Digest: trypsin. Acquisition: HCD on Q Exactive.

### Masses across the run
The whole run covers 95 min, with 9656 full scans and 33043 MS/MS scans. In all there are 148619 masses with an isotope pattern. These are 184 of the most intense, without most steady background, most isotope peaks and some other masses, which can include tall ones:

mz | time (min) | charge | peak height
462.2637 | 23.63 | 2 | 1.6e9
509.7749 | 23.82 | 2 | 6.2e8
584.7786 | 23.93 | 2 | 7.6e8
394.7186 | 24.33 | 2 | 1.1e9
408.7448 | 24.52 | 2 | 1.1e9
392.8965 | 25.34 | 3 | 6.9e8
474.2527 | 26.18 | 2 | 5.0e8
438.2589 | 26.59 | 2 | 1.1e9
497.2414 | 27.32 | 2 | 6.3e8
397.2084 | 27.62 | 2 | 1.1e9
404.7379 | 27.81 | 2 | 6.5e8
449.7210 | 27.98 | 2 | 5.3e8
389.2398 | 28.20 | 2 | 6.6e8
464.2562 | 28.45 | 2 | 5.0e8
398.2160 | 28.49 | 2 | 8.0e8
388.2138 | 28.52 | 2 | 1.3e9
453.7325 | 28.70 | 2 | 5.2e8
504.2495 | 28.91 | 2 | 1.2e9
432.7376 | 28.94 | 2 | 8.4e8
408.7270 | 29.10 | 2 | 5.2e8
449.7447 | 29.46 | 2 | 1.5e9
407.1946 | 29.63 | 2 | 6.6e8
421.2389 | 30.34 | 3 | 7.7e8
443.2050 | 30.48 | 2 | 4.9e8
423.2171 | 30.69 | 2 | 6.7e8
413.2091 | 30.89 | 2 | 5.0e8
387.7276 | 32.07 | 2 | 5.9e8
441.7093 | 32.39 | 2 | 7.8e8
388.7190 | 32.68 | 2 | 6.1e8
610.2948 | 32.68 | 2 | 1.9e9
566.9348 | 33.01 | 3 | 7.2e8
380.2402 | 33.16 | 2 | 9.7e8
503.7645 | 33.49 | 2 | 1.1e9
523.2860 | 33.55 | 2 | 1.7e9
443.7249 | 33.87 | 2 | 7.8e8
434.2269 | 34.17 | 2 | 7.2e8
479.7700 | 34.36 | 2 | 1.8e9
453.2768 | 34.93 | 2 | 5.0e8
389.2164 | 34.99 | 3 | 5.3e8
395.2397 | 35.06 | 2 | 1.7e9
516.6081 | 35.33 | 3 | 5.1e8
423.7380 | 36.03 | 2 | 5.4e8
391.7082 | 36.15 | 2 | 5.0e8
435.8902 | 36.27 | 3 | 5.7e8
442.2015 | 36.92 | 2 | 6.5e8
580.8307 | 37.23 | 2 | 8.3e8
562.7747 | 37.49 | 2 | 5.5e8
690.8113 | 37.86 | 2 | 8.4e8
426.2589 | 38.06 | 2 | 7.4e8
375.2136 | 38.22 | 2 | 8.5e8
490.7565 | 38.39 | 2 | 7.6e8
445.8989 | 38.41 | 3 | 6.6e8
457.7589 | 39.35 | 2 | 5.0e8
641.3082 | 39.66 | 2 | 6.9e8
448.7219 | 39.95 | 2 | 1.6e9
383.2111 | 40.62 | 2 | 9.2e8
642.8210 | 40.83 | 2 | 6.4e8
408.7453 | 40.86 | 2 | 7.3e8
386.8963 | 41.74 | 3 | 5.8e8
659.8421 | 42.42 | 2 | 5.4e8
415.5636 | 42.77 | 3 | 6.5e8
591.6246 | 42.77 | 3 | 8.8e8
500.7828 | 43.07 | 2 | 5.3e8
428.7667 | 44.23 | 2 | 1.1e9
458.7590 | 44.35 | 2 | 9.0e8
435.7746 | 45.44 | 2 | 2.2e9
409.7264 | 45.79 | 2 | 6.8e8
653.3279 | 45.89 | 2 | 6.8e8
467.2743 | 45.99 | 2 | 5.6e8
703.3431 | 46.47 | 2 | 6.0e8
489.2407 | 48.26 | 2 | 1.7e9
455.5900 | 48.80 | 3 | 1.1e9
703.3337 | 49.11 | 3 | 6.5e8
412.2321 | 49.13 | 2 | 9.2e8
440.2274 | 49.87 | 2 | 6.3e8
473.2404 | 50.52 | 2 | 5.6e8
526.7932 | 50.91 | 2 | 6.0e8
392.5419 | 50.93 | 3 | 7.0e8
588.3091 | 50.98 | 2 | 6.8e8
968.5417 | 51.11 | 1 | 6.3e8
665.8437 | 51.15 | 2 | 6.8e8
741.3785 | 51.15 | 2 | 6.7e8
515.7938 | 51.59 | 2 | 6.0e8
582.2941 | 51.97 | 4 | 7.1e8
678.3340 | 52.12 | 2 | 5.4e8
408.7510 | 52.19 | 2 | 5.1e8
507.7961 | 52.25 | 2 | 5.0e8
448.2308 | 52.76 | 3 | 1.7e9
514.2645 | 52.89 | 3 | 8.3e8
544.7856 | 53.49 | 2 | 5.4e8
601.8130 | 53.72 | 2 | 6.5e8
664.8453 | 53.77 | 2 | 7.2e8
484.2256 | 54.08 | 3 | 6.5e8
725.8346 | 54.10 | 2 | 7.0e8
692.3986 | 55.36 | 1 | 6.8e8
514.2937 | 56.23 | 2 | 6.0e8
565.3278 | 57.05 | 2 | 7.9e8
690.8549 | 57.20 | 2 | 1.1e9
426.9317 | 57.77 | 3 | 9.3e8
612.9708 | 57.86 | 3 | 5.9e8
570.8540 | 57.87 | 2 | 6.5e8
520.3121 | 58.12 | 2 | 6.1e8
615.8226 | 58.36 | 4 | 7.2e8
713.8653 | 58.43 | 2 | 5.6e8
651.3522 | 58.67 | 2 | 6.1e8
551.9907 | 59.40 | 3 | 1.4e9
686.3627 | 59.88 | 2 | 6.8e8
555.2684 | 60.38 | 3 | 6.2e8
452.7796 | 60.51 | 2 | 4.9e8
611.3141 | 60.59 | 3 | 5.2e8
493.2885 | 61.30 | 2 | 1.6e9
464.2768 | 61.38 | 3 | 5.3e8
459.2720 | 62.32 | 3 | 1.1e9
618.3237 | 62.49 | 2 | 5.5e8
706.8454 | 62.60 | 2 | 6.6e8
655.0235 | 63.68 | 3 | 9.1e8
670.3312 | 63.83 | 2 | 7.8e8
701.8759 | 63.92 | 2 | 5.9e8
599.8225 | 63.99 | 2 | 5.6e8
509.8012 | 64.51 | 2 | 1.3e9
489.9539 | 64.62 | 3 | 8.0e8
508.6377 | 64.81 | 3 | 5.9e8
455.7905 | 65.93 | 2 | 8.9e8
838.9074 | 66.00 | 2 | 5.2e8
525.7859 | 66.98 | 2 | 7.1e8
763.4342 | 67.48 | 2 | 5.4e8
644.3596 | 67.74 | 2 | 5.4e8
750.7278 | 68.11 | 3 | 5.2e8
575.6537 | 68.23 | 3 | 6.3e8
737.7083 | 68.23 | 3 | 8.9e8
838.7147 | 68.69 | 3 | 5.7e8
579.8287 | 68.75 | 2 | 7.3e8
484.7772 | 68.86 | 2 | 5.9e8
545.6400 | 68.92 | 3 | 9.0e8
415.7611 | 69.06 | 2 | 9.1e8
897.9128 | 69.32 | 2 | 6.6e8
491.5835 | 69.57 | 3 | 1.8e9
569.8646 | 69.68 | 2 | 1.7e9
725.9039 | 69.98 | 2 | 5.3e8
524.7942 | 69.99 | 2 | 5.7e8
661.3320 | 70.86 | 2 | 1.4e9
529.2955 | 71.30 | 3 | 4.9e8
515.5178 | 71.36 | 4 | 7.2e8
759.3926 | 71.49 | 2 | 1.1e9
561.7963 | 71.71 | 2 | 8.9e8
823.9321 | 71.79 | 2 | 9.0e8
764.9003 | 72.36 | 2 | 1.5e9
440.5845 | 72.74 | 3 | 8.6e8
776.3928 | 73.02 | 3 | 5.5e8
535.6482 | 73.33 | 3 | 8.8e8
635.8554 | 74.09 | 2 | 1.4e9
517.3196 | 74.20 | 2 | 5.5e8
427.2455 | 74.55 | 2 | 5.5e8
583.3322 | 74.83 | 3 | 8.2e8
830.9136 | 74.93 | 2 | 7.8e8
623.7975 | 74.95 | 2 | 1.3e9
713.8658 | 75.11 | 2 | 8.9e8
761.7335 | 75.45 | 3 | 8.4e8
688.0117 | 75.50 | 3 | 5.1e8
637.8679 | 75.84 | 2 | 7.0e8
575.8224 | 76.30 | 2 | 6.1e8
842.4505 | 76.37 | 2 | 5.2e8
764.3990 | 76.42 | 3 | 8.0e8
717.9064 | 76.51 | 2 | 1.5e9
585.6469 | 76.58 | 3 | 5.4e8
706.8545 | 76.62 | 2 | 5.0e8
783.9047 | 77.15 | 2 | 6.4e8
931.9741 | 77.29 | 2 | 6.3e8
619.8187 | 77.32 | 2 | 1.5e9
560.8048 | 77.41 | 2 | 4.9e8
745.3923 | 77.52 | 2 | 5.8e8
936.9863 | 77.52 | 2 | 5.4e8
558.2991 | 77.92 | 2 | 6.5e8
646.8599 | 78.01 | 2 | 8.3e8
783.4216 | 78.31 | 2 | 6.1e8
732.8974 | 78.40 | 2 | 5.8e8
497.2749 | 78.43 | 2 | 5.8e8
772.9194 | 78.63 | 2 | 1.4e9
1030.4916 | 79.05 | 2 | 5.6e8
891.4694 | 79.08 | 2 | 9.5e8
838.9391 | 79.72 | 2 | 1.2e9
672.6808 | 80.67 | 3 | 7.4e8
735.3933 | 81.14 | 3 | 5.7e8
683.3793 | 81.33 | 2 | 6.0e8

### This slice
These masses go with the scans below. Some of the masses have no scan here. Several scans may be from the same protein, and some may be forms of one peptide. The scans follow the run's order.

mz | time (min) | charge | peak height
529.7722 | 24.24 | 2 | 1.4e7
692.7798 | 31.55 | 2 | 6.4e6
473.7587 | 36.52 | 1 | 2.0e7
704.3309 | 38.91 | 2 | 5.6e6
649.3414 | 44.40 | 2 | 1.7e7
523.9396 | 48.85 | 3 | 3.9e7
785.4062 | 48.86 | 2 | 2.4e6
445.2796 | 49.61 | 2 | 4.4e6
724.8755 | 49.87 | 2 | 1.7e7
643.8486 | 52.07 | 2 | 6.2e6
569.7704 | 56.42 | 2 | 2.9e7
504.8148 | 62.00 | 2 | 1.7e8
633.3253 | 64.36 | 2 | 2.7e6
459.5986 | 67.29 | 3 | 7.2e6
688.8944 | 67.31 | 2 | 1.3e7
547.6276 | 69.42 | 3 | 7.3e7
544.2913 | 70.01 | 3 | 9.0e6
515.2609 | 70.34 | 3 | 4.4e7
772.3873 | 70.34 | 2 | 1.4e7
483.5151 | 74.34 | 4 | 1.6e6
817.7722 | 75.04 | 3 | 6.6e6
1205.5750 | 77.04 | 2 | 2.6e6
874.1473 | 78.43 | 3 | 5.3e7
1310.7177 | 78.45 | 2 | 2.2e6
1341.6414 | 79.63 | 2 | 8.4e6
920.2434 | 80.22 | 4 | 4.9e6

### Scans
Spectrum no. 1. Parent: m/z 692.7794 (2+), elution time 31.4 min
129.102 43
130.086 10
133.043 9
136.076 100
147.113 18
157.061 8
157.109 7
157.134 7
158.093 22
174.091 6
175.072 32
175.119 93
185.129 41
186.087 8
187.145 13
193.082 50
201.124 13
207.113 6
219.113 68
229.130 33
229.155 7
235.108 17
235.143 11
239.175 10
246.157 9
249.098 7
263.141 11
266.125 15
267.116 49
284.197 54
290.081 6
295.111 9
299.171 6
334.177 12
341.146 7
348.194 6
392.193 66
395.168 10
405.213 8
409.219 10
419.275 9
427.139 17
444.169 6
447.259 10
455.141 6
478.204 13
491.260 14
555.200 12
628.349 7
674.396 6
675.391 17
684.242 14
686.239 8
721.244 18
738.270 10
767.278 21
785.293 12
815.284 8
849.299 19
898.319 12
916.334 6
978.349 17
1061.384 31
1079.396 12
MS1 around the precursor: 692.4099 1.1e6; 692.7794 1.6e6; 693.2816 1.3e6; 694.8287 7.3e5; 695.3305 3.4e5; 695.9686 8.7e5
Peptide: YMC(+57.02)EHQETISS
Probability correct: 99%
Alternatives: none found
Assigned peaks:
m/z 133.043: imm. C(cam)
m/z 136.076: imm. Y
m/z 175.072: y2-H2O
m/z 193.082: y2
m/z 267.116: a2
m/z 295.111: b2
m/z 392.193: y7-H2O++
m/z 395.168: int(EHQ)
m/z 427.139: a3
m/z 455.141: b3
m/z 555.200: int(C(+57.02)EHQ)
m/z 721.244: b5
m/z 849.299: b6
m/z 978.349: b7
m/z 1061.384: b8-H2O
m/z 1079.396: b8

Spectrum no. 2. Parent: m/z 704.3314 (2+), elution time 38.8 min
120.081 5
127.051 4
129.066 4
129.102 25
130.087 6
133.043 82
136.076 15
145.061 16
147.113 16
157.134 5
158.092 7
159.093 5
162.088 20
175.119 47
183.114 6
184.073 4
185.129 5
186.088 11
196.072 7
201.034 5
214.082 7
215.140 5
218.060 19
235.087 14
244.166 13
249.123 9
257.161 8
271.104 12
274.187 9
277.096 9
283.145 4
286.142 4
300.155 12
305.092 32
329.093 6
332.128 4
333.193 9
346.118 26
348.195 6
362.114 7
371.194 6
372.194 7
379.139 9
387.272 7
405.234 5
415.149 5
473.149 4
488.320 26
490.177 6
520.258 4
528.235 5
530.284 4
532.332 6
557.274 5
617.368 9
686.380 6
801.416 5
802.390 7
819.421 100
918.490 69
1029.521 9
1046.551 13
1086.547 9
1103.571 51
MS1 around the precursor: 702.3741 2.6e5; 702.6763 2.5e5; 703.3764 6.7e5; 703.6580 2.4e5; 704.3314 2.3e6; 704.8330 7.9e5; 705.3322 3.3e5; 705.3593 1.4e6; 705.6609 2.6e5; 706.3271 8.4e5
Peptide: SGC(+57.02)GQVDSETLVR
Probability correct: 99%
Alternatives: none found
Assigned peaks:
m/z 127.051: b2-H2O
m/z 133.043: imm. C(cam)
m/z 145.061: b2
m/z 158.092: y1-NH3
m/z 175.119: y1
m/z 186.088: int(GQ)
m/z 215.140: int(TL)
m/z 218.060: int(GC(+57.02))
m/z 257.161: y2-NH3
m/z 274.187: y2
m/z 277.096: a3
m/z 305.092: b3
m/z 346.118: int(C(+57.02)GQ)
m/z 362.114: b4
m/z 387.272: y3
m/z 473.149: b5-NH3
m/z 488.320: y4
m/z 490.177: b5
m/z 617.368: y5
m/z 686.380: y6-H2O
m/z 801.416: y7-H2O
m/z 802.390: y7-NH3
m/z 819.421: y7
m/z 918.490: y8
m/z 1029.521: y9-NH3
m/z 1046.551: y9
m/z 1086.547: y10-NH3
m/z 1103.571: y10

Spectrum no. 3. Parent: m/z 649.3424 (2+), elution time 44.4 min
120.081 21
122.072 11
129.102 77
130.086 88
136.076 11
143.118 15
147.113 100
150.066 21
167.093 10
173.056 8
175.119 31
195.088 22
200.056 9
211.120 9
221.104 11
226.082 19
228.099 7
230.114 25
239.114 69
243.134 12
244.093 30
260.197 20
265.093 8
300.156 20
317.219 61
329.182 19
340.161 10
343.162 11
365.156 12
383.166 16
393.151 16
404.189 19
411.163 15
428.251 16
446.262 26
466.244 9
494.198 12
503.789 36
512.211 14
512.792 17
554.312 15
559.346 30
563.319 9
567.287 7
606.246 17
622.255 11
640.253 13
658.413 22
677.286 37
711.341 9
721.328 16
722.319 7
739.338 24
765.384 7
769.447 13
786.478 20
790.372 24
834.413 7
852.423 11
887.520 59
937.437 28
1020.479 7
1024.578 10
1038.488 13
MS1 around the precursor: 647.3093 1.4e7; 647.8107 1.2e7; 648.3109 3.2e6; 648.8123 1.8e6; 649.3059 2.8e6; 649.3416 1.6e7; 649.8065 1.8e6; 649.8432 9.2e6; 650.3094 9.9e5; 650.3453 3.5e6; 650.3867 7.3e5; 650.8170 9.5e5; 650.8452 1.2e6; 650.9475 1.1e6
Peptide: GDTHTQVLEGLK
Probability correct: 99%
Alternatives: none found
Assigned peaks:
m/z 129.102: y1-H2O
m/z 130.086: y1-NH3
m/z 147.113: y1
m/z 173.056: b2
m/z 211.120: int(TH-CO)
m/z 221.104: int(TH-H2O)
m/z 230.114: int(TQ)
m/z 239.114: int(TH)
m/z 243.134: int(LE)
m/z 260.197: y2
m/z 300.156: int(LEG)
m/z 317.219: y3
m/z 329.182: int(TQV)
m/z 340.161: int(THT)
m/z 383.166: a4
m/z 393.151: b4-H2O
m/z 411.163: b4
m/z 428.251: y4-H2O
m/z 446.262: y4
m/z 466.244: int(HTQV)
m/z 494.198: b5-H2O
m/z 503.789: y9-H2O++
m/z 512.211: b5
m/z 512.792: y9++
m/z 554.312: y10-H2O++
m/z 559.346: y5
m/z 563.319: y10++
m/z 567.287: b11-H2O++
m/z 622.255: b6-H2O
m/z 658.413: y6
m/z 711.341: a7
m/z 721.328: b7-H2O
m/z 739.338: b7
m/z 769.447: y7-NH3
m/z 786.478: y7
m/z 834.413: b8-H2O
m/z 852.423: b8
m/z 887.520: y8
m/z 1020.479: b10-H2O
m/z 1024.578: y9
m/z 1038.488: b10

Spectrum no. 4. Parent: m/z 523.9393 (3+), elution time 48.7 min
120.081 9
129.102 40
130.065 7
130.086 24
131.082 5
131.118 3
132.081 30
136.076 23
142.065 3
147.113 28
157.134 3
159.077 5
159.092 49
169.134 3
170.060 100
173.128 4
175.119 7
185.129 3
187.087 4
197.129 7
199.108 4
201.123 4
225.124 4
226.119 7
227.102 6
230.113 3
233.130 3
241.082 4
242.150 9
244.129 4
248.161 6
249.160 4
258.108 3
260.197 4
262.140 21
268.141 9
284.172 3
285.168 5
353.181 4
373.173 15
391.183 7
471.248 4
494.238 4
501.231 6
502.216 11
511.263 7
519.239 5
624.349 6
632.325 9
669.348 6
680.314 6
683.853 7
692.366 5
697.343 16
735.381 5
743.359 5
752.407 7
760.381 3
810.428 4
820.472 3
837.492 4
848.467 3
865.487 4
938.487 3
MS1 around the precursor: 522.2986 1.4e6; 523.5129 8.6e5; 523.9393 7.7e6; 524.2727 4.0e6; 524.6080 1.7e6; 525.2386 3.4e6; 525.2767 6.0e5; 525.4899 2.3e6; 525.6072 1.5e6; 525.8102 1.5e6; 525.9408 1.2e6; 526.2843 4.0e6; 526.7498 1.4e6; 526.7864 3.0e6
Peptide: WQRPEIQLQEDK
Probability correct: 99%
Alternatives: none found
Assigned peaks:
m/z 129.102: y1-H2O
m/z 130.086: y1-NH3
m/z 147.113: y1
m/z 159.092: imm. W
m/z 187.087: y3-H2O++
m/z 244.129: y2-H2O
m/z 262.140: y2
m/z 373.173: y3-H2O
m/z 391.183: y3
m/z 471.248: b3
m/z 501.231: y4-H2O
m/z 502.216: y4-NH3
m/z 511.263: int(QRPE)
m/z 519.239: y4
m/z 632.325: y5
m/z 669.348: a5
m/z 680.314: b5-NH3
m/z 683.853: y11-NH3++
m/z 692.366: y11++
m/z 697.343: b5
m/z 743.359: y6-NH3
m/z 760.381: y6
m/z 810.428: b6
m/z 938.487: b7

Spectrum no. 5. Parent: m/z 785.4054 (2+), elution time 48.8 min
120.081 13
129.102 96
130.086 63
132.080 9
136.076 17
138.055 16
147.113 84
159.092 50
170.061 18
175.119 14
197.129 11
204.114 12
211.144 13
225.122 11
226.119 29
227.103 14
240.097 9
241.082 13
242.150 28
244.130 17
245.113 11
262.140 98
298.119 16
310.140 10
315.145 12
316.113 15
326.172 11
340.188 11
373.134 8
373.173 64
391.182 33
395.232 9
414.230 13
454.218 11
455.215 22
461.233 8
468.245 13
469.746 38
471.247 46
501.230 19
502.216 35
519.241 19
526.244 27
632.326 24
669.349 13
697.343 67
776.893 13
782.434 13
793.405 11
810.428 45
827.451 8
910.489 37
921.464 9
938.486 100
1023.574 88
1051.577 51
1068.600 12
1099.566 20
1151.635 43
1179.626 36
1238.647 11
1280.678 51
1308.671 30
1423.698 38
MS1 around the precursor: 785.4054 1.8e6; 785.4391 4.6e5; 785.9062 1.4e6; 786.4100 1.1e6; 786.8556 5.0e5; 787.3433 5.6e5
Same neutral mass as scan 4, in a different charge state and at about the same time. Recurring here: scan 4's b5, b6, b7, y1, y2, y3, y4 and y5.
Peptide: WQRPEIQLQEDK
Probability correct: 99%
Alternatives: none found
Assigned peaks:
m/z 129.102: y1-H2O
m/z 130.086: y1-NH3
m/z 147.113: y1
m/z 159.092: imm. W
m/z 227.103: int(PE)
m/z 242.150: int(IQ)
m/z 244.130: y2-H2O
m/z 245.113: y2-NH3
m/z 262.140: y2
m/z 298.119: b2-NH3
m/z 315.145: b2
m/z 340.188: int(PEI)
m/z 373.134: int(QED)
m/z 373.173: y3-H2O
m/z 391.182: y3
m/z 454.218: b3-NH3
m/z 461.233: b7-NH3++
m/z 468.245: int(PEIQ)
m/z 469.746: b7++
m/z 471.247: b3
m/z 501.230: y4-H2O
m/z 502.216: y4-NH3
m/z 519.241: y4
m/z 632.326: y5
m/z 669.349: a5
m/z 697.343: b5
m/z 776.893: precursor-NH3++
m/z 782.434: a6
m/z 793.405: b6-NH3
m/z 810.428: b6
m/z 910.489: a7
m/z 921.464: b7-NH3
m/z 938.486: b7
m/z 1023.574: a8
m/z 1051.577: b8
m/z 1099.566: y9
m/z 1151.635: a9
m/z 1179.626: b9
m/z 1238.647: y10-NH3
m/z 1280.678: a10
m/z 1308.671: b10
m/z 1423.698: b11

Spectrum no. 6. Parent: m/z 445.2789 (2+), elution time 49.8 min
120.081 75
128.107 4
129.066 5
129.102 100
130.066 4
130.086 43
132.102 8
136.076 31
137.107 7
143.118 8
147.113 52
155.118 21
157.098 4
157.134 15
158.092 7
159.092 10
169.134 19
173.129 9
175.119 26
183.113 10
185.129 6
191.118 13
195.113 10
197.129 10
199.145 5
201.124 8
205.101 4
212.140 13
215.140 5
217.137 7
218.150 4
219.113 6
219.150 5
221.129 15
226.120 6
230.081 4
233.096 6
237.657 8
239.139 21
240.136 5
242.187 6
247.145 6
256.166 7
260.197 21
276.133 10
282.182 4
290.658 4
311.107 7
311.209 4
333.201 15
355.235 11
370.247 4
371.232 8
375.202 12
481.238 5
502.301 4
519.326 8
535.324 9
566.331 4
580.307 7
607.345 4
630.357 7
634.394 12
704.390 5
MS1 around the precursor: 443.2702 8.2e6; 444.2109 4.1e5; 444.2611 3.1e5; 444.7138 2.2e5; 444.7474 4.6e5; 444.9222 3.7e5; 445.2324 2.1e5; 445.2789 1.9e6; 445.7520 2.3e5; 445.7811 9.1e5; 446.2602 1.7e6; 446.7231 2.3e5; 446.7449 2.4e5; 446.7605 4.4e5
Peptide: (+26.02)-TKVFQLK
Probability correct: 85%
Alternatives: none found
Assigned peaks:
m/z 120.081: imm. F
m/z 129.102: y1-H2O
m/z 130.086: y1-NH3
m/z 147.113: y1
m/z 239.139: b2-NH3
m/z 242.187: y2-H2O
m/z 256.166: b2
m/z 260.197: y2
m/z 355.235: b3
m/z 370.247: y3-H2O
m/z 371.232: y3-NH3
m/z 375.202: int(VFQ)
m/z 502.301: b4
m/z 535.324: y4
m/z 630.357: b5
m/z 634.394: y5

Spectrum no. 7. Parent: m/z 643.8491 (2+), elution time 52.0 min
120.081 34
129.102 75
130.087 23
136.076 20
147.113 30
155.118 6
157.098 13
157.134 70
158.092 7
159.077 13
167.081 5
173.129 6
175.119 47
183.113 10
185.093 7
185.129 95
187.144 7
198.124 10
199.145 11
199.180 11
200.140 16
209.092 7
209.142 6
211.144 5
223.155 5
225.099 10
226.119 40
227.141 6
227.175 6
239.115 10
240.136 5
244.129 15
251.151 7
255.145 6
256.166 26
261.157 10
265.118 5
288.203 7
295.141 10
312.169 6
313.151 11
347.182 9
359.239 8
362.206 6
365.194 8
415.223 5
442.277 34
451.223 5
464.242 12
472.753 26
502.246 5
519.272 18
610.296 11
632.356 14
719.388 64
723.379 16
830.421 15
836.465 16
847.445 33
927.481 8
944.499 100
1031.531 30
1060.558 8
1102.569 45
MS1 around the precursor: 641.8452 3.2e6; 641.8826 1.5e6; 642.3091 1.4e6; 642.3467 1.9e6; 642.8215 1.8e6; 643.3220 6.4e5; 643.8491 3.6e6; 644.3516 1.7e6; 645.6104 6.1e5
Peptide: not identified

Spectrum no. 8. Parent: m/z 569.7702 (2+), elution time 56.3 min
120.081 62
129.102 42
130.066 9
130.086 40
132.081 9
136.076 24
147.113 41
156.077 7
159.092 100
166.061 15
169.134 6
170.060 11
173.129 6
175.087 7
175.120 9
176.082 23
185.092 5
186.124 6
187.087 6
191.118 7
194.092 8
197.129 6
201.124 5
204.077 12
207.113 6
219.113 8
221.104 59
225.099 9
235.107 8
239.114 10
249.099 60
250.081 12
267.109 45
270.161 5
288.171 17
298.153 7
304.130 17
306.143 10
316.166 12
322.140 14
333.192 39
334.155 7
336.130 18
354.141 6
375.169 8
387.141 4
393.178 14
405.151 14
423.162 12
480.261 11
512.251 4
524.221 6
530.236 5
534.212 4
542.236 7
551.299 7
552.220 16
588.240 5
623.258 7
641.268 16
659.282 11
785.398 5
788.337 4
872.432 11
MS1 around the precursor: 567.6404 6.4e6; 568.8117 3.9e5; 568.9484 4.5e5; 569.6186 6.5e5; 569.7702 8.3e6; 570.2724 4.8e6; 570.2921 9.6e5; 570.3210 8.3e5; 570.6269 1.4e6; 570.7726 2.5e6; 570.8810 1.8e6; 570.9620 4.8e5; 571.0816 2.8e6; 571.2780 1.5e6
Peptide: EHSSFAFWK
Probability correct: 99%
Alternatives: none found
Assigned peaks:
m/z 120.081: imm. F
m/z 129.102: y1-H2O
m/z 130.086: y1-NH3
m/z 147.113: y1
m/z 159.092: imm. W
m/z 191.118: int(FA-CO)
m/z 207.113: int(SF-CO)
m/z 219.113: int(FA)
m/z 225.099: int(HS)
m/z 235.107: int(SF)
m/z 239.114: a2
m/z 249.099: b2-H2O
m/z 267.109: b2
m/z 304.130: int(SSF-H2O)
m/z 306.143: int(SFA)
m/z 316.166: y2-NH3
m/z 322.140: int(SSF)
m/z 333.192: y2
m/z 334.155: int(FW)
m/z 336.130: b3-H2O
m/z 354.141: b3
m/z 393.178: int(SSFA)
m/z 423.162: b4-H2O
m/z 480.261: y3
m/z 551.299: y4
m/z 588.240: b5
m/z 641.268: b6-H2O
m/z 659.282: b6
m/z 785.398: y6
m/z 788.337: b7-H2O
m/z 872.432: y7

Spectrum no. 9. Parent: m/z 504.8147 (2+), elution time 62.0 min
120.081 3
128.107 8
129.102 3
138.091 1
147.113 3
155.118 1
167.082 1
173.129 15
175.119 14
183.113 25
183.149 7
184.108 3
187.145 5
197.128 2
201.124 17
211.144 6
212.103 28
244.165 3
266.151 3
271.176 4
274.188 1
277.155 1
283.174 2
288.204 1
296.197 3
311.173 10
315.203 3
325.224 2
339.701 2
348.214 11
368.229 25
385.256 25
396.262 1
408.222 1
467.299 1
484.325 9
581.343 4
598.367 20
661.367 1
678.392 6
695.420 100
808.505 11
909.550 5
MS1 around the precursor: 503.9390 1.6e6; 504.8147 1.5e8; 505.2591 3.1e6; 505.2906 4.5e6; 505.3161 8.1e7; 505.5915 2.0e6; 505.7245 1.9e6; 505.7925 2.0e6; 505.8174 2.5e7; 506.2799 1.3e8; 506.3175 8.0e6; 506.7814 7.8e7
Peptide: VTIPNVPIR
Probability correct: 99%
Alternatives: none found
Assigned peaks:
m/z 173.129: a2
m/z 175.119: y1
m/z 183.113: b2-H2O
m/z 183.149: int(IP-CO)
m/z 184.108: int(PN-CO)
m/z 197.128: int(VP)
m/z 201.124: b2
m/z 211.144: int(IP)
m/z 212.103: int(PN)
m/z 271.176: y2-NH3
m/z 288.204: y2
m/z 296.197: b3-H2O
m/z 311.173: int(PNV)
m/z 339.701: y6-NH3++
m/z 348.214: y6++
m/z 368.229: y3-NH3
m/z 385.256: y3
m/z 408.222: int(PNVP)
m/z 467.299: y4-NH3
m/z 484.325: y4
m/z 581.343: y5-NH3
m/z 598.367: y5
m/z 678.392: y6-NH3
m/z 695.420: y6
m/z 808.505: y7
m/z 909.550: y8

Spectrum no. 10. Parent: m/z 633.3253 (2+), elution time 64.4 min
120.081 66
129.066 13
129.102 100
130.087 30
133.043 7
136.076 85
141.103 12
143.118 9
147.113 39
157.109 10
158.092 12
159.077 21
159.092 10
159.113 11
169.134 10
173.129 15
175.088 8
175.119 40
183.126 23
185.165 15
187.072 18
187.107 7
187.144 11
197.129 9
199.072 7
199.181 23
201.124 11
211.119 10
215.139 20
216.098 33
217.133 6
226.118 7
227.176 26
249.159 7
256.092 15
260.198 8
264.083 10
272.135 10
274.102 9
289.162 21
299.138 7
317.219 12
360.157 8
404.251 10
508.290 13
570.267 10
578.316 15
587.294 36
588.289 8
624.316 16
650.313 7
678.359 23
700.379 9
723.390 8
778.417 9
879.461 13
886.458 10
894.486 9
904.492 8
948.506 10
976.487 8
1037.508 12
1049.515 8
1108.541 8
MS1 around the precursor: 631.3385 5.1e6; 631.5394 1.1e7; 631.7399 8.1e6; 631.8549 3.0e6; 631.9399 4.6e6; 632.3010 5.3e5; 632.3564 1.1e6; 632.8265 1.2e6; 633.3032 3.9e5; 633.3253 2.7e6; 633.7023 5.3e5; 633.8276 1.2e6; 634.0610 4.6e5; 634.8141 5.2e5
Peptide: DASLTC(+57.02)TLSGLK
Probability correct: 99%
Alternatives: none found
Assigned peaks:
m/z 129.102: y1-H2O
m/z 130.087: y1-NH3
m/z 133.043: imm. C(cam)
m/z 147.113: y1
m/z 159.077: a2
m/z 187.072: b2
m/z 256.092: b3-H2O
m/z 260.198: y2
m/z 274.102: b3
m/z 317.219: y3
m/z 404.251: y4
m/z 624.316: precursor-H2O++
m/z 778.417: y7
m/z 879.461: y8
Looks chimeric with: RAPFDLFENR/2 at m/z 632.83, with y1 175.119, y2 289.162, b5 587.294, y5 678.359, b6 700.379, b8 976.487, y8 1037.508, y9 1108.541

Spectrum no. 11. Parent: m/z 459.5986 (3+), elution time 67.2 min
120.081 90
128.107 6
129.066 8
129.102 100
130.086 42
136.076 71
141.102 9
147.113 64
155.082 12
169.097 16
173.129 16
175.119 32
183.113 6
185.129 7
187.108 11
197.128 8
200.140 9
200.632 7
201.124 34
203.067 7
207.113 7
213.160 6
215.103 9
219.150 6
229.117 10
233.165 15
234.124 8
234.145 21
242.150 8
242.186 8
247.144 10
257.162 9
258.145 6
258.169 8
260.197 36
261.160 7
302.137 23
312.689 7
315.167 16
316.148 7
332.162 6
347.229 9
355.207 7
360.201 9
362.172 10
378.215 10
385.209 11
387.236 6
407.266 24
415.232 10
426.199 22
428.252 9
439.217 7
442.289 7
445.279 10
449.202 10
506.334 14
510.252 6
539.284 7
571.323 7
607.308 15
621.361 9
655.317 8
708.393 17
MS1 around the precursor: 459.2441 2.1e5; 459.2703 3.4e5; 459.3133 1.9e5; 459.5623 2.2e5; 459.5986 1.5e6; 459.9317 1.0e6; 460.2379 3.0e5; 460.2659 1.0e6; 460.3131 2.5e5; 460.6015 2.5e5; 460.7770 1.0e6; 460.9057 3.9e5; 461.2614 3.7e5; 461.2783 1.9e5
Peptide: AKDLQLSDVFLK
Probability correct: 99%
Alternatives: none found
Assigned peaks:
m/z 120.081: imm. F
m/z 129.102: y1-H2O
m/z 130.086: y1-NH3
m/z 147.113: y1
m/z 183.113: b2-NH3
m/z 200.140: b2
m/z 242.186: y2-H2O
m/z 260.197: y2
m/z 302.137: int(SDV)
m/z 315.167: b3
m/z 316.148: int(LSD)
m/z 362.172: int(DVF)
m/z 407.266: y3
m/z 428.252: b4
m/z 449.202: int(SDVF)
m/z 506.334: y4
m/z 539.284: b5-NH3
m/z 621.361: y5
m/z 708.393: y6

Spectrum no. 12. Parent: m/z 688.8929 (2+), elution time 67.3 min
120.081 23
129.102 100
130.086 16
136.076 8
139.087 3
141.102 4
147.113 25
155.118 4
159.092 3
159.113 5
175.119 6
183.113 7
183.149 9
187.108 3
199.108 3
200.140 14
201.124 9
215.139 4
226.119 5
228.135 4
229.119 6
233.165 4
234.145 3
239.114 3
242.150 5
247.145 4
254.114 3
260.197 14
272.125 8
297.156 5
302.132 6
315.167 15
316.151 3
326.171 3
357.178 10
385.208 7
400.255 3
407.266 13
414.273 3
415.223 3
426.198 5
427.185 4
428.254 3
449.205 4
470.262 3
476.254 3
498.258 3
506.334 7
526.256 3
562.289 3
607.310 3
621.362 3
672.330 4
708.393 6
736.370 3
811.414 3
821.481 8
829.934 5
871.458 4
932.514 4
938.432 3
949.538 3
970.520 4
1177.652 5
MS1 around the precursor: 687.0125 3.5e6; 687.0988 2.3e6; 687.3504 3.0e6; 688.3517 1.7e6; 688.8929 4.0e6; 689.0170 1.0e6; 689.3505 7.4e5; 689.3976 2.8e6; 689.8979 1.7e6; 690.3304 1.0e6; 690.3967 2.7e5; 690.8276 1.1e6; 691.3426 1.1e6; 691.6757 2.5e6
Same neutral mass as scan 11, in a different charge state and at about the same time. The peaks in common include that scan's b3, b4, y1, y2, y3, y4, y5 and y6.
Peptide: AKDLQLSDVFLK
Probability correct: 99%
Alternatives: none found
Assigned peaks:
m/z 120.081: imm. F
m/z 129.102: y1-H2O
m/z 130.086: y1-NH3
m/z 147.113: y1
m/z 183.113: b2-NH3
m/z 200.140: b2
m/z 260.197: y2
m/z 297.156: b3-H2O
m/z 315.167: b3
m/z 316.151: int(LSD)
m/z 357.178: int(DLQ)
m/z 400.255: a4
m/z 407.266: y3
m/z 415.223: int(LSDV)
m/z 428.254: b4
m/z 449.205: int(SDVF)
m/z 470.262: int(DLQL)
m/z 506.334: y4
m/z 621.362: y5
m/z 708.393: y6
m/z 821.481: y7
m/z 871.458: b8
m/z 932.514: y8-NH3
m/z 949.538: y8
m/z 970.520: b9
m/z 1177.652: y10

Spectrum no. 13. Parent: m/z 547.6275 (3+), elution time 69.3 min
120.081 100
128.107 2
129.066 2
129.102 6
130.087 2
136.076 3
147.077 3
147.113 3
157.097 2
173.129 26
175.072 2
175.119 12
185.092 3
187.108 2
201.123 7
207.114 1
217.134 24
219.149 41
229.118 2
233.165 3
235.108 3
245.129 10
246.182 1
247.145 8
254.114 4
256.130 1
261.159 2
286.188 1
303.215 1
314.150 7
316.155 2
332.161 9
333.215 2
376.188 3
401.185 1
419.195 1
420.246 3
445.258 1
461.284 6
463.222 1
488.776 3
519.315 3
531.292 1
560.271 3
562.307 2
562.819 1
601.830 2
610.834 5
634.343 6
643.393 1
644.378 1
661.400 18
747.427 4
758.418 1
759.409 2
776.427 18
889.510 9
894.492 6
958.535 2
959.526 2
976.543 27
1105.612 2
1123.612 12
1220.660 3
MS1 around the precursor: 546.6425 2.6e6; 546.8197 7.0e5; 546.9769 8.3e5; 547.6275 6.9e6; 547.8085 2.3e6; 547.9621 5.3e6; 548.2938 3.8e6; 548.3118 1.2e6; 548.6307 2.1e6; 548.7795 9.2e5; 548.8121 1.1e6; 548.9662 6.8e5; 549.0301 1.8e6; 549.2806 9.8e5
Peptide: FVSSPFSLDLSGTKR
Probability correct: 99%
Alternatives: none found
Assigned peaks:
m/z 120.081: imm. F
m/z 147.077: int(SS-CO)
m/z 157.097: int(SP-CO)
m/z 173.129: int(SL-CO)
m/z 175.072: int(SS)
m/z 175.119: y1
m/z 185.092: int(SP)
m/z 187.108: int(VS)
m/z 201.123: int(SL)
m/z 207.114: int(FS-CO)
m/z 217.134: int(PF-CO)
m/z 219.149: a2
m/z 229.118: int(LD)
m/z 235.108: int(FS)
m/z 245.129: int(PF)
m/z 247.145: b2
m/z 286.188: y2-NH3
m/z 303.215: y2
m/z 314.150: int(SPF-H2O)
m/z 332.161: int(SPF)
m/z 419.195: int(SSPF)
m/z 445.258: y8++
m/z 461.284: y4
m/z 463.222: int(FSLD)
m/z 488.776: y9++
m/z 531.292: y5-NH3
m/z 560.271: int(PFSLD)
m/z 562.307: y10++
m/z 601.830: y11-H2O++
m/z 610.834: y11++
m/z 643.393: y6-H2O
m/z 644.378: y6-NH3
m/z 661.400: y6
m/z 758.418: y7-H2O
m/z 776.427: y7
m/z 889.510: y8
m/z 958.535: y9-H2O
m/z 976.543: y9
m/z 1123.612: y10
m/z 1220.660: y11

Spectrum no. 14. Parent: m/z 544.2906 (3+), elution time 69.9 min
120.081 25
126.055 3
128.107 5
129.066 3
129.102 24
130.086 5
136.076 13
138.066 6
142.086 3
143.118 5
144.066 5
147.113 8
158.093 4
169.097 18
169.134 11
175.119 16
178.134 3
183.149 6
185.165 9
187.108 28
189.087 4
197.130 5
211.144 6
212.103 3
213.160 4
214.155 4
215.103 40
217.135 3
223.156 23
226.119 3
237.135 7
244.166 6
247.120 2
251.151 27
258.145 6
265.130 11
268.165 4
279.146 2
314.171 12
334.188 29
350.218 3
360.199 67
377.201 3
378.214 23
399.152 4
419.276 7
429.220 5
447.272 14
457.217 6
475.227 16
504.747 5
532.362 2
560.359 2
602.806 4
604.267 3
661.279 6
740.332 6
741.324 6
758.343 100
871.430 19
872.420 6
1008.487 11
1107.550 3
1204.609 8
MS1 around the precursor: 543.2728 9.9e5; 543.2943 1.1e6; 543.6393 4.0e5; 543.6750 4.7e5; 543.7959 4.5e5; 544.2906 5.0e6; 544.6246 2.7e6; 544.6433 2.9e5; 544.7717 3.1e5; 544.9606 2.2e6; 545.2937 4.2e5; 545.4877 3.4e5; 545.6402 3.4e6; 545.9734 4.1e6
Peptide: VDVLPVHLPGEN(+0.98)GQR
Probability correct: 99%
Alternatives: none found
Assigned peaks:
m/z 158.093: y1-NH3
m/z 169.134: int(PV-CO)
m/z 175.119: y1
m/z 183.149: int(LP-CO)
m/z 185.165: int(VL-CO)
m/z 187.108: a2
m/z 197.130: int(PV)
m/z 211.144: int(LP)
m/z 213.160: int(VL)
m/z 215.103: b2
m/z 223.156: int(HL-CO)
m/z 237.135: int(VH)
m/z 251.151: int(HL)
m/z 268.165: int(LPG)
m/z 314.171: b3
m/z 334.188: int(PVH)
m/z 350.218: int(VHL)
m/z 360.199: y3
m/z 399.152: int(PGEN(+0.98))
m/z 447.272: int(LPVH)
m/z 457.217: y4-H2O
m/z 475.227: y4
m/z 504.747: y9++
m/z 602.806: y11++
m/z 604.267: y5
m/z 740.332: y7-H2O
m/z 741.324: y7-NH3
m/z 758.343: y7
m/z 871.430: y8
m/z 1008.487: y9
m/z 1107.550: y10
m/z 1204.609: y11

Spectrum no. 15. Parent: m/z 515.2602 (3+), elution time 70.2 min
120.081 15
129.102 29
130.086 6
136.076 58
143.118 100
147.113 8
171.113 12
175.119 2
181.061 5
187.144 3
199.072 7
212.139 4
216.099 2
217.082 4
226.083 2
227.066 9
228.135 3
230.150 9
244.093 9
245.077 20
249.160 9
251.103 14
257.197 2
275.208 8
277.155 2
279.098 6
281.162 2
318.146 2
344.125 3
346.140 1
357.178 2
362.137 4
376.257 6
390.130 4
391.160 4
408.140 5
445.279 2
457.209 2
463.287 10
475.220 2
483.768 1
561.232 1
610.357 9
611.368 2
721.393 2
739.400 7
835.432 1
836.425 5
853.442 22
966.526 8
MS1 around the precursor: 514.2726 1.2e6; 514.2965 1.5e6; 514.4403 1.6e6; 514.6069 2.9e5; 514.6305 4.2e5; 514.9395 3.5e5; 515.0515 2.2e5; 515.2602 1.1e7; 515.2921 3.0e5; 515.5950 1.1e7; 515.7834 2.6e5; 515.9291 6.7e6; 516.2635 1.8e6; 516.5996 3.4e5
Peptide: GIEDYINEFSTKK
Probability correct: 99%
Alternatives: none found
Assigned peaks:
m/z 120.081: imm. F
m/z 129.102: y1-H2O
m/z 130.086: y1-NH3
m/z 136.076: imm. Y
m/z 143.118: a2
m/z 147.113: y1
m/z 171.113: b2
m/z 212.139: int(TK-H2O)
m/z 216.099: int(NE-CO)
m/z 217.082: int(ED-CO)
m/z 226.083: int(NE-H2O)
m/z 227.066: int(ED-H2O)
m/z 228.135: int(IN)
m/z 230.150: int(TK)
m/z 244.093: int(NE)
m/z 245.077: int(ED)
m/z 249.160: int(YI-CO)
m/z 251.103: int(DY-CO)
m/z 257.197: y2-H2O
m/z 275.208: y2
m/z 277.155: int(YI)
m/z 279.098: int(DY)
m/z 357.178: int(INE)
m/z 376.257: y3
m/z 390.130: int(EDY-H2O)
m/z 391.160: int(NEF)
m/z 408.140: int(EDY)
m/z 445.279: y4-H2O
m/z 463.287: y4
m/z 483.768: y8++
m/z 610.357: y5
m/z 721.393: y6-H2O
m/z 739.400: y6
m/z 835.432: y7-H2O
m/z 853.442: y7
m/z 966.526: y8

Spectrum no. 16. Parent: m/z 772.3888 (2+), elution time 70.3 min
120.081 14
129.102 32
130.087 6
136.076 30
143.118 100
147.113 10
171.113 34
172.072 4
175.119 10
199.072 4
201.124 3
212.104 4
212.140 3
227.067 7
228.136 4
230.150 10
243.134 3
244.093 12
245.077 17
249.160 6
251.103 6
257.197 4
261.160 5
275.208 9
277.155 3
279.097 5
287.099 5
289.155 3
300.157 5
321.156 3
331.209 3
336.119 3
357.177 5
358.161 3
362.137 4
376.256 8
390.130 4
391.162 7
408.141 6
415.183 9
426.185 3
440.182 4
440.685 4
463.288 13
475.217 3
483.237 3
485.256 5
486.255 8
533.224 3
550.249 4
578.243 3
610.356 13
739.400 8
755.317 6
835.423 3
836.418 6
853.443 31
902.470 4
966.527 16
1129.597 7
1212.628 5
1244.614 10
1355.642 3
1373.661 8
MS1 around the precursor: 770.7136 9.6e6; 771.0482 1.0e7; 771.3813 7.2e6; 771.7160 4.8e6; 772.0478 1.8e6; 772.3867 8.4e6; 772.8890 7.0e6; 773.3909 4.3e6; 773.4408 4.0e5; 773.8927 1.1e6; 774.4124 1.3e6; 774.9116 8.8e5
The same neutral mass as scan 15, at another charge and at about the same time. Recurring here: that scan's y1, y2, y3, y4, y5, y6, y7 and y8.
Peptide: GIEDYINEFSTKK
Probability correct: 99%
Alternatives: none found
Assigned peaks:
m/z 120.081: imm. F
m/z 129.102: y1-H2O
m/z 130.087: y1-NH3
m/z 136.076: imm. Y
m/z 143.118: a2
m/z 147.113: y1
m/z 171.113: b2
m/z 212.140: int(TK-H2O)
m/z 227.067: int(ED-H2O)
m/z 228.136: int(IN)
m/z 230.150: int(TK)
m/z 243.134: int(IE)
m/z 244.093: int(NE)
m/z 245.077: int(ED)
m/z 249.160: int(YI-CO)
m/z 251.103: int(DY-CO)
m/z 257.197: y2-H2O
m/z 275.208: y2
m/z 277.155: int(YI)
m/z 279.097: int(DY)
m/z 300.157: b3
m/z 357.177: int(INE)
m/z 358.161: int(IED)
m/z 376.256: y3
m/z 390.130: int(EDY-H2O)
m/z 391.162: int(NEF)
m/z 408.141: int(EDY)
m/z 415.183: b4
m/z 463.288: y4
m/z 550.249: a5
m/z 578.243: b5
m/z 610.356: y5
m/z 739.400: y6
m/z 836.418: y7-NH3
m/z 853.443: y7
m/z 966.527: y8
m/z 1129.597: y9
m/z 1244.614: y10
m/z 1355.642: y11-H2O
m/z 1373.661: y11

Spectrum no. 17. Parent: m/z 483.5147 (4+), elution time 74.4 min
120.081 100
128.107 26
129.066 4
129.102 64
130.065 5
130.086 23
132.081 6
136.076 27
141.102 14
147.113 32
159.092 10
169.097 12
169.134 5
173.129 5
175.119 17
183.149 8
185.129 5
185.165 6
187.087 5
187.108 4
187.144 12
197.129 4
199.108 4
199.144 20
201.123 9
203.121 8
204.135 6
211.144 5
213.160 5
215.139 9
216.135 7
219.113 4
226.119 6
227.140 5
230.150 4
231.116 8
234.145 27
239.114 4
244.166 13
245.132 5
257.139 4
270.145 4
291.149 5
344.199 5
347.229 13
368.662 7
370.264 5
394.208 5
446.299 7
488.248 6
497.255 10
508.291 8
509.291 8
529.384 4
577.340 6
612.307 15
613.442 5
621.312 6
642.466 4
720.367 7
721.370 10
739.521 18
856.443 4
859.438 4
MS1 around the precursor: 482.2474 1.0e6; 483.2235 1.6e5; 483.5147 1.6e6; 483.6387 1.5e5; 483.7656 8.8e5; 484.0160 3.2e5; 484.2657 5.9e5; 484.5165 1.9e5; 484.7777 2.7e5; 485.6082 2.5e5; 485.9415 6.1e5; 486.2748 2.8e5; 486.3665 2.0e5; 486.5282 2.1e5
Peptide: PATKDEITHFTIMVLSK
Probability correct: 99%
Alternatives: none found
Assigned peaks:
m/z 120.081: imm. F
m/z 129.102: y1-H2O
m/z 130.086: y1-NH3
m/z 141.102: a2
m/z 147.113: y1
m/z 169.097: b2
m/z 173.129: int(LS-CO)
m/z 185.165: int(VL-CO)
m/z 201.123: int(LS)
m/z 203.121: int(MV-CO)
m/z 213.160: int(VL)
m/z 215.139: y4-NH3++
m/z 216.135: y2-H2O
m/z 230.150: int(TK)
m/z 231.116: int(MV)
m/z 234.145: y2
m/z 239.114: int(TH)
m/z 245.132: int(IM)
m/z 257.139: b5++
m/z 270.145: b3
m/z 344.199: int(IMV)
m/z 347.229: y3
m/z 446.299: y4
m/z 488.248: b9-H2O++
m/z 497.255: b9++
m/z 577.340: y5
m/z 612.307: b11-H2O++
m/z 621.312: b11++
m/z 856.443: b8

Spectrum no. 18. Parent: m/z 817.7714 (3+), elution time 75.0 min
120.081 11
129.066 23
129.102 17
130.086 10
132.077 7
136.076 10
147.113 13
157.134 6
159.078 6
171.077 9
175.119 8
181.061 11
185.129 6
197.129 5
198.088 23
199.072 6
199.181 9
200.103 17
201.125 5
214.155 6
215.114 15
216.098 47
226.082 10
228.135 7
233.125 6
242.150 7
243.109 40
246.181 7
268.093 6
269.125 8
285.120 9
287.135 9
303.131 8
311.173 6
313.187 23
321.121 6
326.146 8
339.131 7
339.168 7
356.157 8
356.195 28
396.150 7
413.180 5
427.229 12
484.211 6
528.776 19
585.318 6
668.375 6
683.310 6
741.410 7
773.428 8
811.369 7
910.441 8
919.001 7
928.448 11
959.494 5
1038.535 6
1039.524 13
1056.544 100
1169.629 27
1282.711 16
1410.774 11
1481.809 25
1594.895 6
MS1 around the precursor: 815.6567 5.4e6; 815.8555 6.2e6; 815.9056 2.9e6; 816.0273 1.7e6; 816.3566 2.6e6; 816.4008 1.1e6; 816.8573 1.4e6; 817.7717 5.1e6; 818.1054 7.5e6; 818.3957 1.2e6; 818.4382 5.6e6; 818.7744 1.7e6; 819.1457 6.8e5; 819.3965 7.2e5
Peptide: GASQSAINQIAQLLPGERNEQVK
Probability correct: 99%
Alternatives: none found
Assigned peaks:
m/z 129.066: b2
m/z 129.102: y1-H2O
m/z 130.086: y1-NH3
m/z 147.113: y1
m/z 157.134: int(AI-CO)
m/z 159.078: int(AS)
m/z 185.129: int(AI)
m/z 198.088: b3-H2O
m/z 200.103: int(AQ)
m/z 214.155: int(QI-CO)
m/z 215.114: int(NQ-CO)
m/z 216.098: b3
m/z 228.135: int(IN)
m/z 242.150: int(QI)
m/z 243.109: int(NQ)
m/z 246.181: y2
m/z 269.125: int(ASQ-H2O)
m/z 285.120: int(SQS-H2O)
m/z 287.135: int(ASQ)
m/z 303.131: int(SQS)
m/z 313.187: int(QIA)
m/z 326.146: b4-H2O
m/z 356.195: int(INQ)
m/z 413.180: b5-H2O
m/z 427.229: int(AINQ)
m/z 484.211: b6-H2O
m/z 528.776: y9++
m/z 585.318: y10++
m/z 683.310: int(PGERNE)
m/z 741.410: y13++
m/z 773.428: y6
m/z 919.001: y16++
m/z 959.494: y8
m/z 1038.535: y9-H2O
m/z 1056.544: y9
m/z 1169.629: y10
m/z 1282.711: y11
m/z 1410.774: y12
m/z 1481.809: y13
m/z 1594.895: y14

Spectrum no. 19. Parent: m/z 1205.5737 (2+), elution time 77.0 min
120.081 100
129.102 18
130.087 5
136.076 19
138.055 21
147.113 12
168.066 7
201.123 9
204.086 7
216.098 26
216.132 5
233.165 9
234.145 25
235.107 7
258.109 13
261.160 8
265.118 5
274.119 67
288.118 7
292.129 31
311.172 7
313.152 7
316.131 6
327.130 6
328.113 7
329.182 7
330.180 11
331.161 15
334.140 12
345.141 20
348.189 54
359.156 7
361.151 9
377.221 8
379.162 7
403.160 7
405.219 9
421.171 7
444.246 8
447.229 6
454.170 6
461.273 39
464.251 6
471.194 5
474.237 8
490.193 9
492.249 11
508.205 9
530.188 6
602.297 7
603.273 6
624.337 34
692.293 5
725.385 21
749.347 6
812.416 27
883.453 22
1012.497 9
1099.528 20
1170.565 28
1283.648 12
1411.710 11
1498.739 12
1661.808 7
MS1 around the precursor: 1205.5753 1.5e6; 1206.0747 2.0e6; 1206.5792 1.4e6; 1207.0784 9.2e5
Peptide: GSFLSQEYSGAIASEASTYLNSK
Probability correct: 99%
Alternatives: none found
Assigned peaks:
m/z 120.081: imm. F
m/z 129.102: y1-H2O
m/z 130.087: y1-NH3
m/z 136.076: imm. Y
m/z 147.113: y1
m/z 201.123: int(LS)
m/z 216.098: int(SQ)
m/z 216.132: y2-H2O
m/z 233.165: int(FL-CO)
m/z 234.145: y2
m/z 235.107: int(SF)
m/z 258.109: int(QE)
m/z 261.160: int(FL)
m/z 265.118: int(TY)
m/z 274.119: b3-H2O
m/z 288.118: int(ASE)
m/z 292.129: b3
m/z 311.172: int(LSQ-H2O)
m/z 327.130: int(SQE-H2O)
m/z 329.182: int(LSQ)
m/z 330.180: y3-H2O
m/z 331.161: y3-NH3
m/z 345.141: int(SQE)
m/z 348.189: y3
m/z 359.156: int(ASEA)
m/z 379.162: int(YSGA)
m/z 403.160: int(QEY-H2O)
m/z 421.171: int(QEY)
m/z 444.246: y4-NH3
m/z 461.273: y4
m/z 464.251: a5
m/z 474.237: b5-H2O
m/z 492.249: b5
m/z 508.205: int(SQEY)
m/z 602.297: b6-H2O
m/z 603.273: b6-NH3
m/z 624.337: y5
m/z 725.385: y6
m/z 749.347: b7
m/z 812.416: y7
m/z 883.453: y8
m/z 1012.497: y9
m/z 1099.528: y10
m/z 1170.565: y11
m/z 1283.648: y12
m/z 1411.710: y14
m/z 1498.739: y15
m/z 1661.808: y16

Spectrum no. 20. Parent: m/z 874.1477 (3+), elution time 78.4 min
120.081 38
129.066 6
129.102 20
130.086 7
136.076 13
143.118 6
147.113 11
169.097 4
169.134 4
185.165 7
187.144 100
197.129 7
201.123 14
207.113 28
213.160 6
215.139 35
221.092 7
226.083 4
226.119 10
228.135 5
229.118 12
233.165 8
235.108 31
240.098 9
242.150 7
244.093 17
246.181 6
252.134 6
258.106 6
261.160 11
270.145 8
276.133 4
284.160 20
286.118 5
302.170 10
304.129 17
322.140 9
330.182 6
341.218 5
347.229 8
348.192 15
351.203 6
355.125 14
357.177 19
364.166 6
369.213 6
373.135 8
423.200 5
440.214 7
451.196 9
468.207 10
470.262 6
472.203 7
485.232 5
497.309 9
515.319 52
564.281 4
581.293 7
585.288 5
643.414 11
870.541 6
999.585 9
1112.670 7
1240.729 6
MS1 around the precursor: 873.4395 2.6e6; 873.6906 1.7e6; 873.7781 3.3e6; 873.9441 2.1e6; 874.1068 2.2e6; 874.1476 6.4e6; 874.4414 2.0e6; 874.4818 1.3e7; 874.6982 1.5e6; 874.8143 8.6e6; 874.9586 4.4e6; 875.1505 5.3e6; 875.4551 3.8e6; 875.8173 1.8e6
Peptide: TLSFSFLVEQDIQIENLKPATVK
Probability correct: 99%
Alternatives: none found
Assigned peaks:
m/z 120.081: imm. F
m/z 129.102: y1-H2O
m/z 130.086: y1-NH3
m/z 147.113: y1
m/z 169.097: int(PA)
m/z 185.165: int(LV-CO)
m/z 187.144: a2
m/z 197.129: b2-H2O
m/z 201.123: y4-NH3++
m/z 207.113: int(SF-CO)
m/z 213.160: int(LV)
m/z 215.139: b2
m/z 228.135: int(NL)
m/z 229.118: int(VE)
m/z 233.165: int(FL-CO)
m/z 235.108: int(SF)
m/z 240.098: int(EQ-H2O)
m/z 242.150: int(IQ)
m/z 244.093: int(QD)
m/z 246.181: y2
m/z 252.134: int(PAT-H2O)
m/z 258.106: int(EQ)
m/z 261.160: int(FL)
m/z 270.145: int(PAT)
m/z 284.160: b3-H2O
m/z 302.170: b3
m/z 304.129: int(SFS-H2O)
m/z 322.140: int(SFS)
m/z 330.182: int(LSF-H2O)
m/z 347.229: y3
m/z 348.192: int(LSF)
m/z 355.125: int(EQD-H2O)
m/z 357.177: int(VEQ)
m/z 369.213: int(PATV)
m/z 373.135: int(EQD)
m/z 470.262: int(LVEQ)
m/z 472.203: int(VEQD)
m/z 485.232: int(QDIQ)
m/z 497.309: y5-H2O
m/z 515.319: y5
m/z 643.414: y6
m/z 870.541: y8
m/z 999.585: y9
m/z 1112.670: y10
m/z 1240.729: y11

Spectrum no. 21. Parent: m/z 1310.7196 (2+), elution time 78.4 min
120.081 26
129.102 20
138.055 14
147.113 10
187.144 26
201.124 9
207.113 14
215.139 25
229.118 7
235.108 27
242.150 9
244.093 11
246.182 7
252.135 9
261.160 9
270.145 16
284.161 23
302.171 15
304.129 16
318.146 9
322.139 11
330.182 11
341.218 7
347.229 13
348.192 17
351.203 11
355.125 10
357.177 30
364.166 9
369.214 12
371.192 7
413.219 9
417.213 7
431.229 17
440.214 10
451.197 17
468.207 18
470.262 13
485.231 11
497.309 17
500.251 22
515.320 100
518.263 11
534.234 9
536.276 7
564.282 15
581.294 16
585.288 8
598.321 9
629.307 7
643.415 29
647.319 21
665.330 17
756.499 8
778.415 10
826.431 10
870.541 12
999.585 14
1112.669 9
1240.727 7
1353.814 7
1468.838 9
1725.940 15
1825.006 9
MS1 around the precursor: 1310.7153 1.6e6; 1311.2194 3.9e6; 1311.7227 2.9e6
The same neutral mass as scan 20, at another charge and at about the same time. Recurring here: scan 20's y2, y3, y5, y6, y8, y9, y10 and y11.
Peptide: TLSFSFLVEQDIQIENLKPATVK
Probability correct: 99%
Alternatives: none found
Assigned peaks:
m/z 120.081: imm. F
m/z 129.102: y1-H2O
m/z 147.113: y1
m/z 187.144: a2
m/z 201.124: int(LS)
m/z 207.113: int(SF-CO)
m/z 215.139: b2
m/z 229.118: int(VE)
m/z 235.108: int(SF)
m/z 242.150: int(IQ)
m/z 244.093: int(QD)
m/z 246.182: y2
m/z 252.135: int(PAT-H2O)
m/z 261.160: int(FL)
m/z 270.145: int(PAT)
m/z 284.161: b3-H2O
m/z 302.171: b3
m/z 304.129: int(SFS-H2O)
m/z 322.139: int(SFS)
m/z 330.182: int(LSF-H2O)
m/z 347.229: y3
m/z 348.192: int(LSF)
m/z 357.177: int(VEQ)
m/z 369.214: int(PATV)
m/z 371.192: int(QIE)
m/z 431.229: b4-H2O
m/z 470.262: int(LVEQ)
m/z 497.309: y5-H2O
m/z 515.320: y5
m/z 518.263: b5-H2O
m/z 536.276: b5
m/z 643.415: y6
m/z 665.330: b6-H2O
m/z 756.499: y7
m/z 778.415: b7-H2O
m/z 870.541: y8
m/z 999.585: y9
m/z 1112.669: y10
m/z 1240.727: y11
m/z 1353.814: y12
m/z 1468.838: y13
m/z 1725.940: y15
m/z 1825.006: y16

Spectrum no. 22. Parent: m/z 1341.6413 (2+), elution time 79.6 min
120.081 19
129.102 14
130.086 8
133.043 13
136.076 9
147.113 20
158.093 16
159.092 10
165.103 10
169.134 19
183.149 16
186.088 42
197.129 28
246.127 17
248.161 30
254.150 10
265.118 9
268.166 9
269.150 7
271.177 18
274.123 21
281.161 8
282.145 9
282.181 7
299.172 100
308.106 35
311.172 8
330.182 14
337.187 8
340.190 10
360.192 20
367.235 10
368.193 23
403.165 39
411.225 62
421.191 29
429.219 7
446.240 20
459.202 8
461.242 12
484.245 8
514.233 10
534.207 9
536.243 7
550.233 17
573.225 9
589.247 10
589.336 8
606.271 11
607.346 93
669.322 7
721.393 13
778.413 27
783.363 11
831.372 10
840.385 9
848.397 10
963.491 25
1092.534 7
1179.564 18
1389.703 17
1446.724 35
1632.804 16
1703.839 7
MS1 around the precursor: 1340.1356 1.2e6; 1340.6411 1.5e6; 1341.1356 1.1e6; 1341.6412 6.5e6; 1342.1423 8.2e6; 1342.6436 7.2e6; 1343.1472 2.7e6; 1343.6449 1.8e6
Peptide: NALFC(+57.02)LEMAWGPISEGQGNPVYTK
Probability correct: 99%
Alternatives: none found
Assigned peaks:
m/z 120.081: imm. F
m/z 129.102: y1-H2O
m/z 130.086: y1-NH3
m/z 133.043: imm. C(cam)
m/z 136.076: imm. Y
m/z 147.113: y1
m/z 158.093: a2
m/z 159.092: imm. W
m/z 169.134: int(PV-CO)
m/z 186.088: b2
m/z 197.129: int(PV)
m/z 246.127: int(C(+57.02)L-CO)
m/z 248.161: y2
m/z 265.118: int(YT)
m/z 268.166: int(GPI)
m/z 271.177: a3
m/z 274.123: int(C(+57.02)L)
m/z 281.161: b3-H2O
m/z 282.145: b3-NH3
m/z 299.172: b3
m/z 308.106: int(FC(+57.02))
m/z 311.172: int(NPV)
m/z 360.192: int(PVY)
m/z 368.193: int(GNPV)
m/z 403.165: int(C(+57.02)LE)
m/z 411.225: y3
m/z 421.191: int(LFC(+57.02))
m/z 446.240: b4
m/z 461.242: int(PVYT)
m/z 484.245: int(PISEG)
m/z 534.207: int(C(+57.02)LEM)
m/z 550.233: int(FC(+57.02)LE)
m/z 589.247: b5-NH3
m/z 589.336: y5-H2O
m/z 606.271: b5
m/z 607.346: y5
m/z 721.393: y6
m/z 778.413: y7
m/z 831.372: b7-NH3
m/z 848.397: b7
m/z 963.491: y9
m/z 1092.534: y10
m/z 1179.564: y11
m/z 1389.703: y13
m/z 1446.724: y14
m/z 1632.804: y15
m/z 1703.839: y16

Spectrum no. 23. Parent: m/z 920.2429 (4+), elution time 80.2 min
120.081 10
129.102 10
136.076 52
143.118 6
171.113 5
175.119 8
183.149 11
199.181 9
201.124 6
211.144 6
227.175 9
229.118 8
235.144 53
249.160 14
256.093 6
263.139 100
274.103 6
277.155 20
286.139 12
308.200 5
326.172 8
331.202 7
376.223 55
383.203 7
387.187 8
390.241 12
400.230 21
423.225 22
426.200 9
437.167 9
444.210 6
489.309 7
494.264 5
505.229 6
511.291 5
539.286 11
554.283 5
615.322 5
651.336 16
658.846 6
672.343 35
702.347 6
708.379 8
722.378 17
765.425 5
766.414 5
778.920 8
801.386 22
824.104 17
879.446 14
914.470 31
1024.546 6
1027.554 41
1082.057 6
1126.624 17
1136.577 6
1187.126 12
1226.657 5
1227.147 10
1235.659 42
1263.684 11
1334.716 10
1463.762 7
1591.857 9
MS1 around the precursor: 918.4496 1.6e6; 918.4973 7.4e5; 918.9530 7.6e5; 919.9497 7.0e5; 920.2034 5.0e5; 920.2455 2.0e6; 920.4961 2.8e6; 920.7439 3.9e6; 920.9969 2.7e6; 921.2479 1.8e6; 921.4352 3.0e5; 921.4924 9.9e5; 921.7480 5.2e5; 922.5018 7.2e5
Peptide: VYLLYGTDLGLPPIDLDLDKEAHVILEGSQPAGR
Probability correct: 99%
Alternatives: none found
Assigned peaks:
m/z 136.076: imm. Y
m/z 143.118: int(LG-CO)
m/z 171.113: int(LG)
m/z 175.119: y1
m/z 183.149: int(LP-CO)
m/z 199.181: int(LL-CO)
m/z 201.124: int(DL-CO)
m/z 211.144: int(LP)
m/z 227.175: int(LL)
m/z 229.118: int(DL)
m/z 235.144: a2
m/z 249.160: int(YL-CO)
m/z 256.093: int(GTD-H2O)
m/z 263.139: b2
m/z 274.103: int(GTD)
m/z 277.155: int(YL)
m/z 286.139: int(DLG)
m/z 326.172: int(PID)
m/z 376.223: b3
m/z 383.203: y4-NH3
m/z 387.187: int(GTDL)
m/z 390.241: int(YLL)
m/z 400.230: y4
m/z 423.225: int(PPID)
m/z 437.167: int(YGTD)
m/z 444.210: int(DKEA)
m/z 489.309: b4
m/z 554.283: int(PIDLD)
m/z 615.322: y6
m/z 651.336: int(PPIDLD)
m/z 672.343: y7
m/z 801.386: y8
m/z 824.104: y23+++
m/z 914.470: y9
m/z 1024.546: y19++
m/z 1027.554: y10
m/z 1082.057: y20++
m/z 1126.624: y11
m/z 1187.126: y22++
m/z 1226.657: y23-H2O++
m/z 1227.147: y23-NH3++
m/z 1235.659: y23++
m/z 1263.684: y12
m/z 1334.716: y13
m/z 1463.762: y14
m/z 1591.857: y15

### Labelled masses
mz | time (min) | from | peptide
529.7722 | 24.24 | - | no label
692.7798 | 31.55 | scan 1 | YMC(+57.02)EHQETISS
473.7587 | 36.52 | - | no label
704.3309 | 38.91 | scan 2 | SGC(+57.02)GQVDSETLVR
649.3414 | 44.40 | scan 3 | GDTHTQVLEGLK
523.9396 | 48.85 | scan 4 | WQRPEIQLQEDK
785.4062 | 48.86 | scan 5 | WQRPEIQLQEDK
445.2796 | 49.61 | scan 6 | (+26.02)-TKVFQLK
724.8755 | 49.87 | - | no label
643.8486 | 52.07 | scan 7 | no label
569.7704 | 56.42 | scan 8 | EHSSFAFWK
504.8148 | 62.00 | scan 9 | VTIPNVPIR
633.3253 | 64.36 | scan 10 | DASLTC(+57.02)TLSGLK
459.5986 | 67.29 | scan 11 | AKDLQLSDVFLK
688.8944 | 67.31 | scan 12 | AKDLQLSDVFLK
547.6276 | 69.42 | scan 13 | FVSSPFSLDLSGTKR
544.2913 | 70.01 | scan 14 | VDVLPVHLPGEN(+0.98)GQR
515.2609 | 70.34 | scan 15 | GIEDYINEFSTKK
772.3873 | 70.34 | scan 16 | GIEDYINEFSTKK
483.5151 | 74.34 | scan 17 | PATKDEITHFTIMVLSK
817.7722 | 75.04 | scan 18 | GASQSAINQIAQLLPGERNEQVK
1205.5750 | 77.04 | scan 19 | GSFLSQEYSGAIASEASTYLNSK
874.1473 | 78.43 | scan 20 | TLSFSFLVEQDIQIENLKPATVK
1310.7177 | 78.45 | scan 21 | TLSFSFLVEQDIQIENLKPATVK
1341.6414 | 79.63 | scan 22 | NALFC(+57.02)LEMAWGPISEGQGNPVYTK
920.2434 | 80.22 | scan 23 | VYLLYGTDLGLPPIDLDLDKEAHVILEGSQPAGR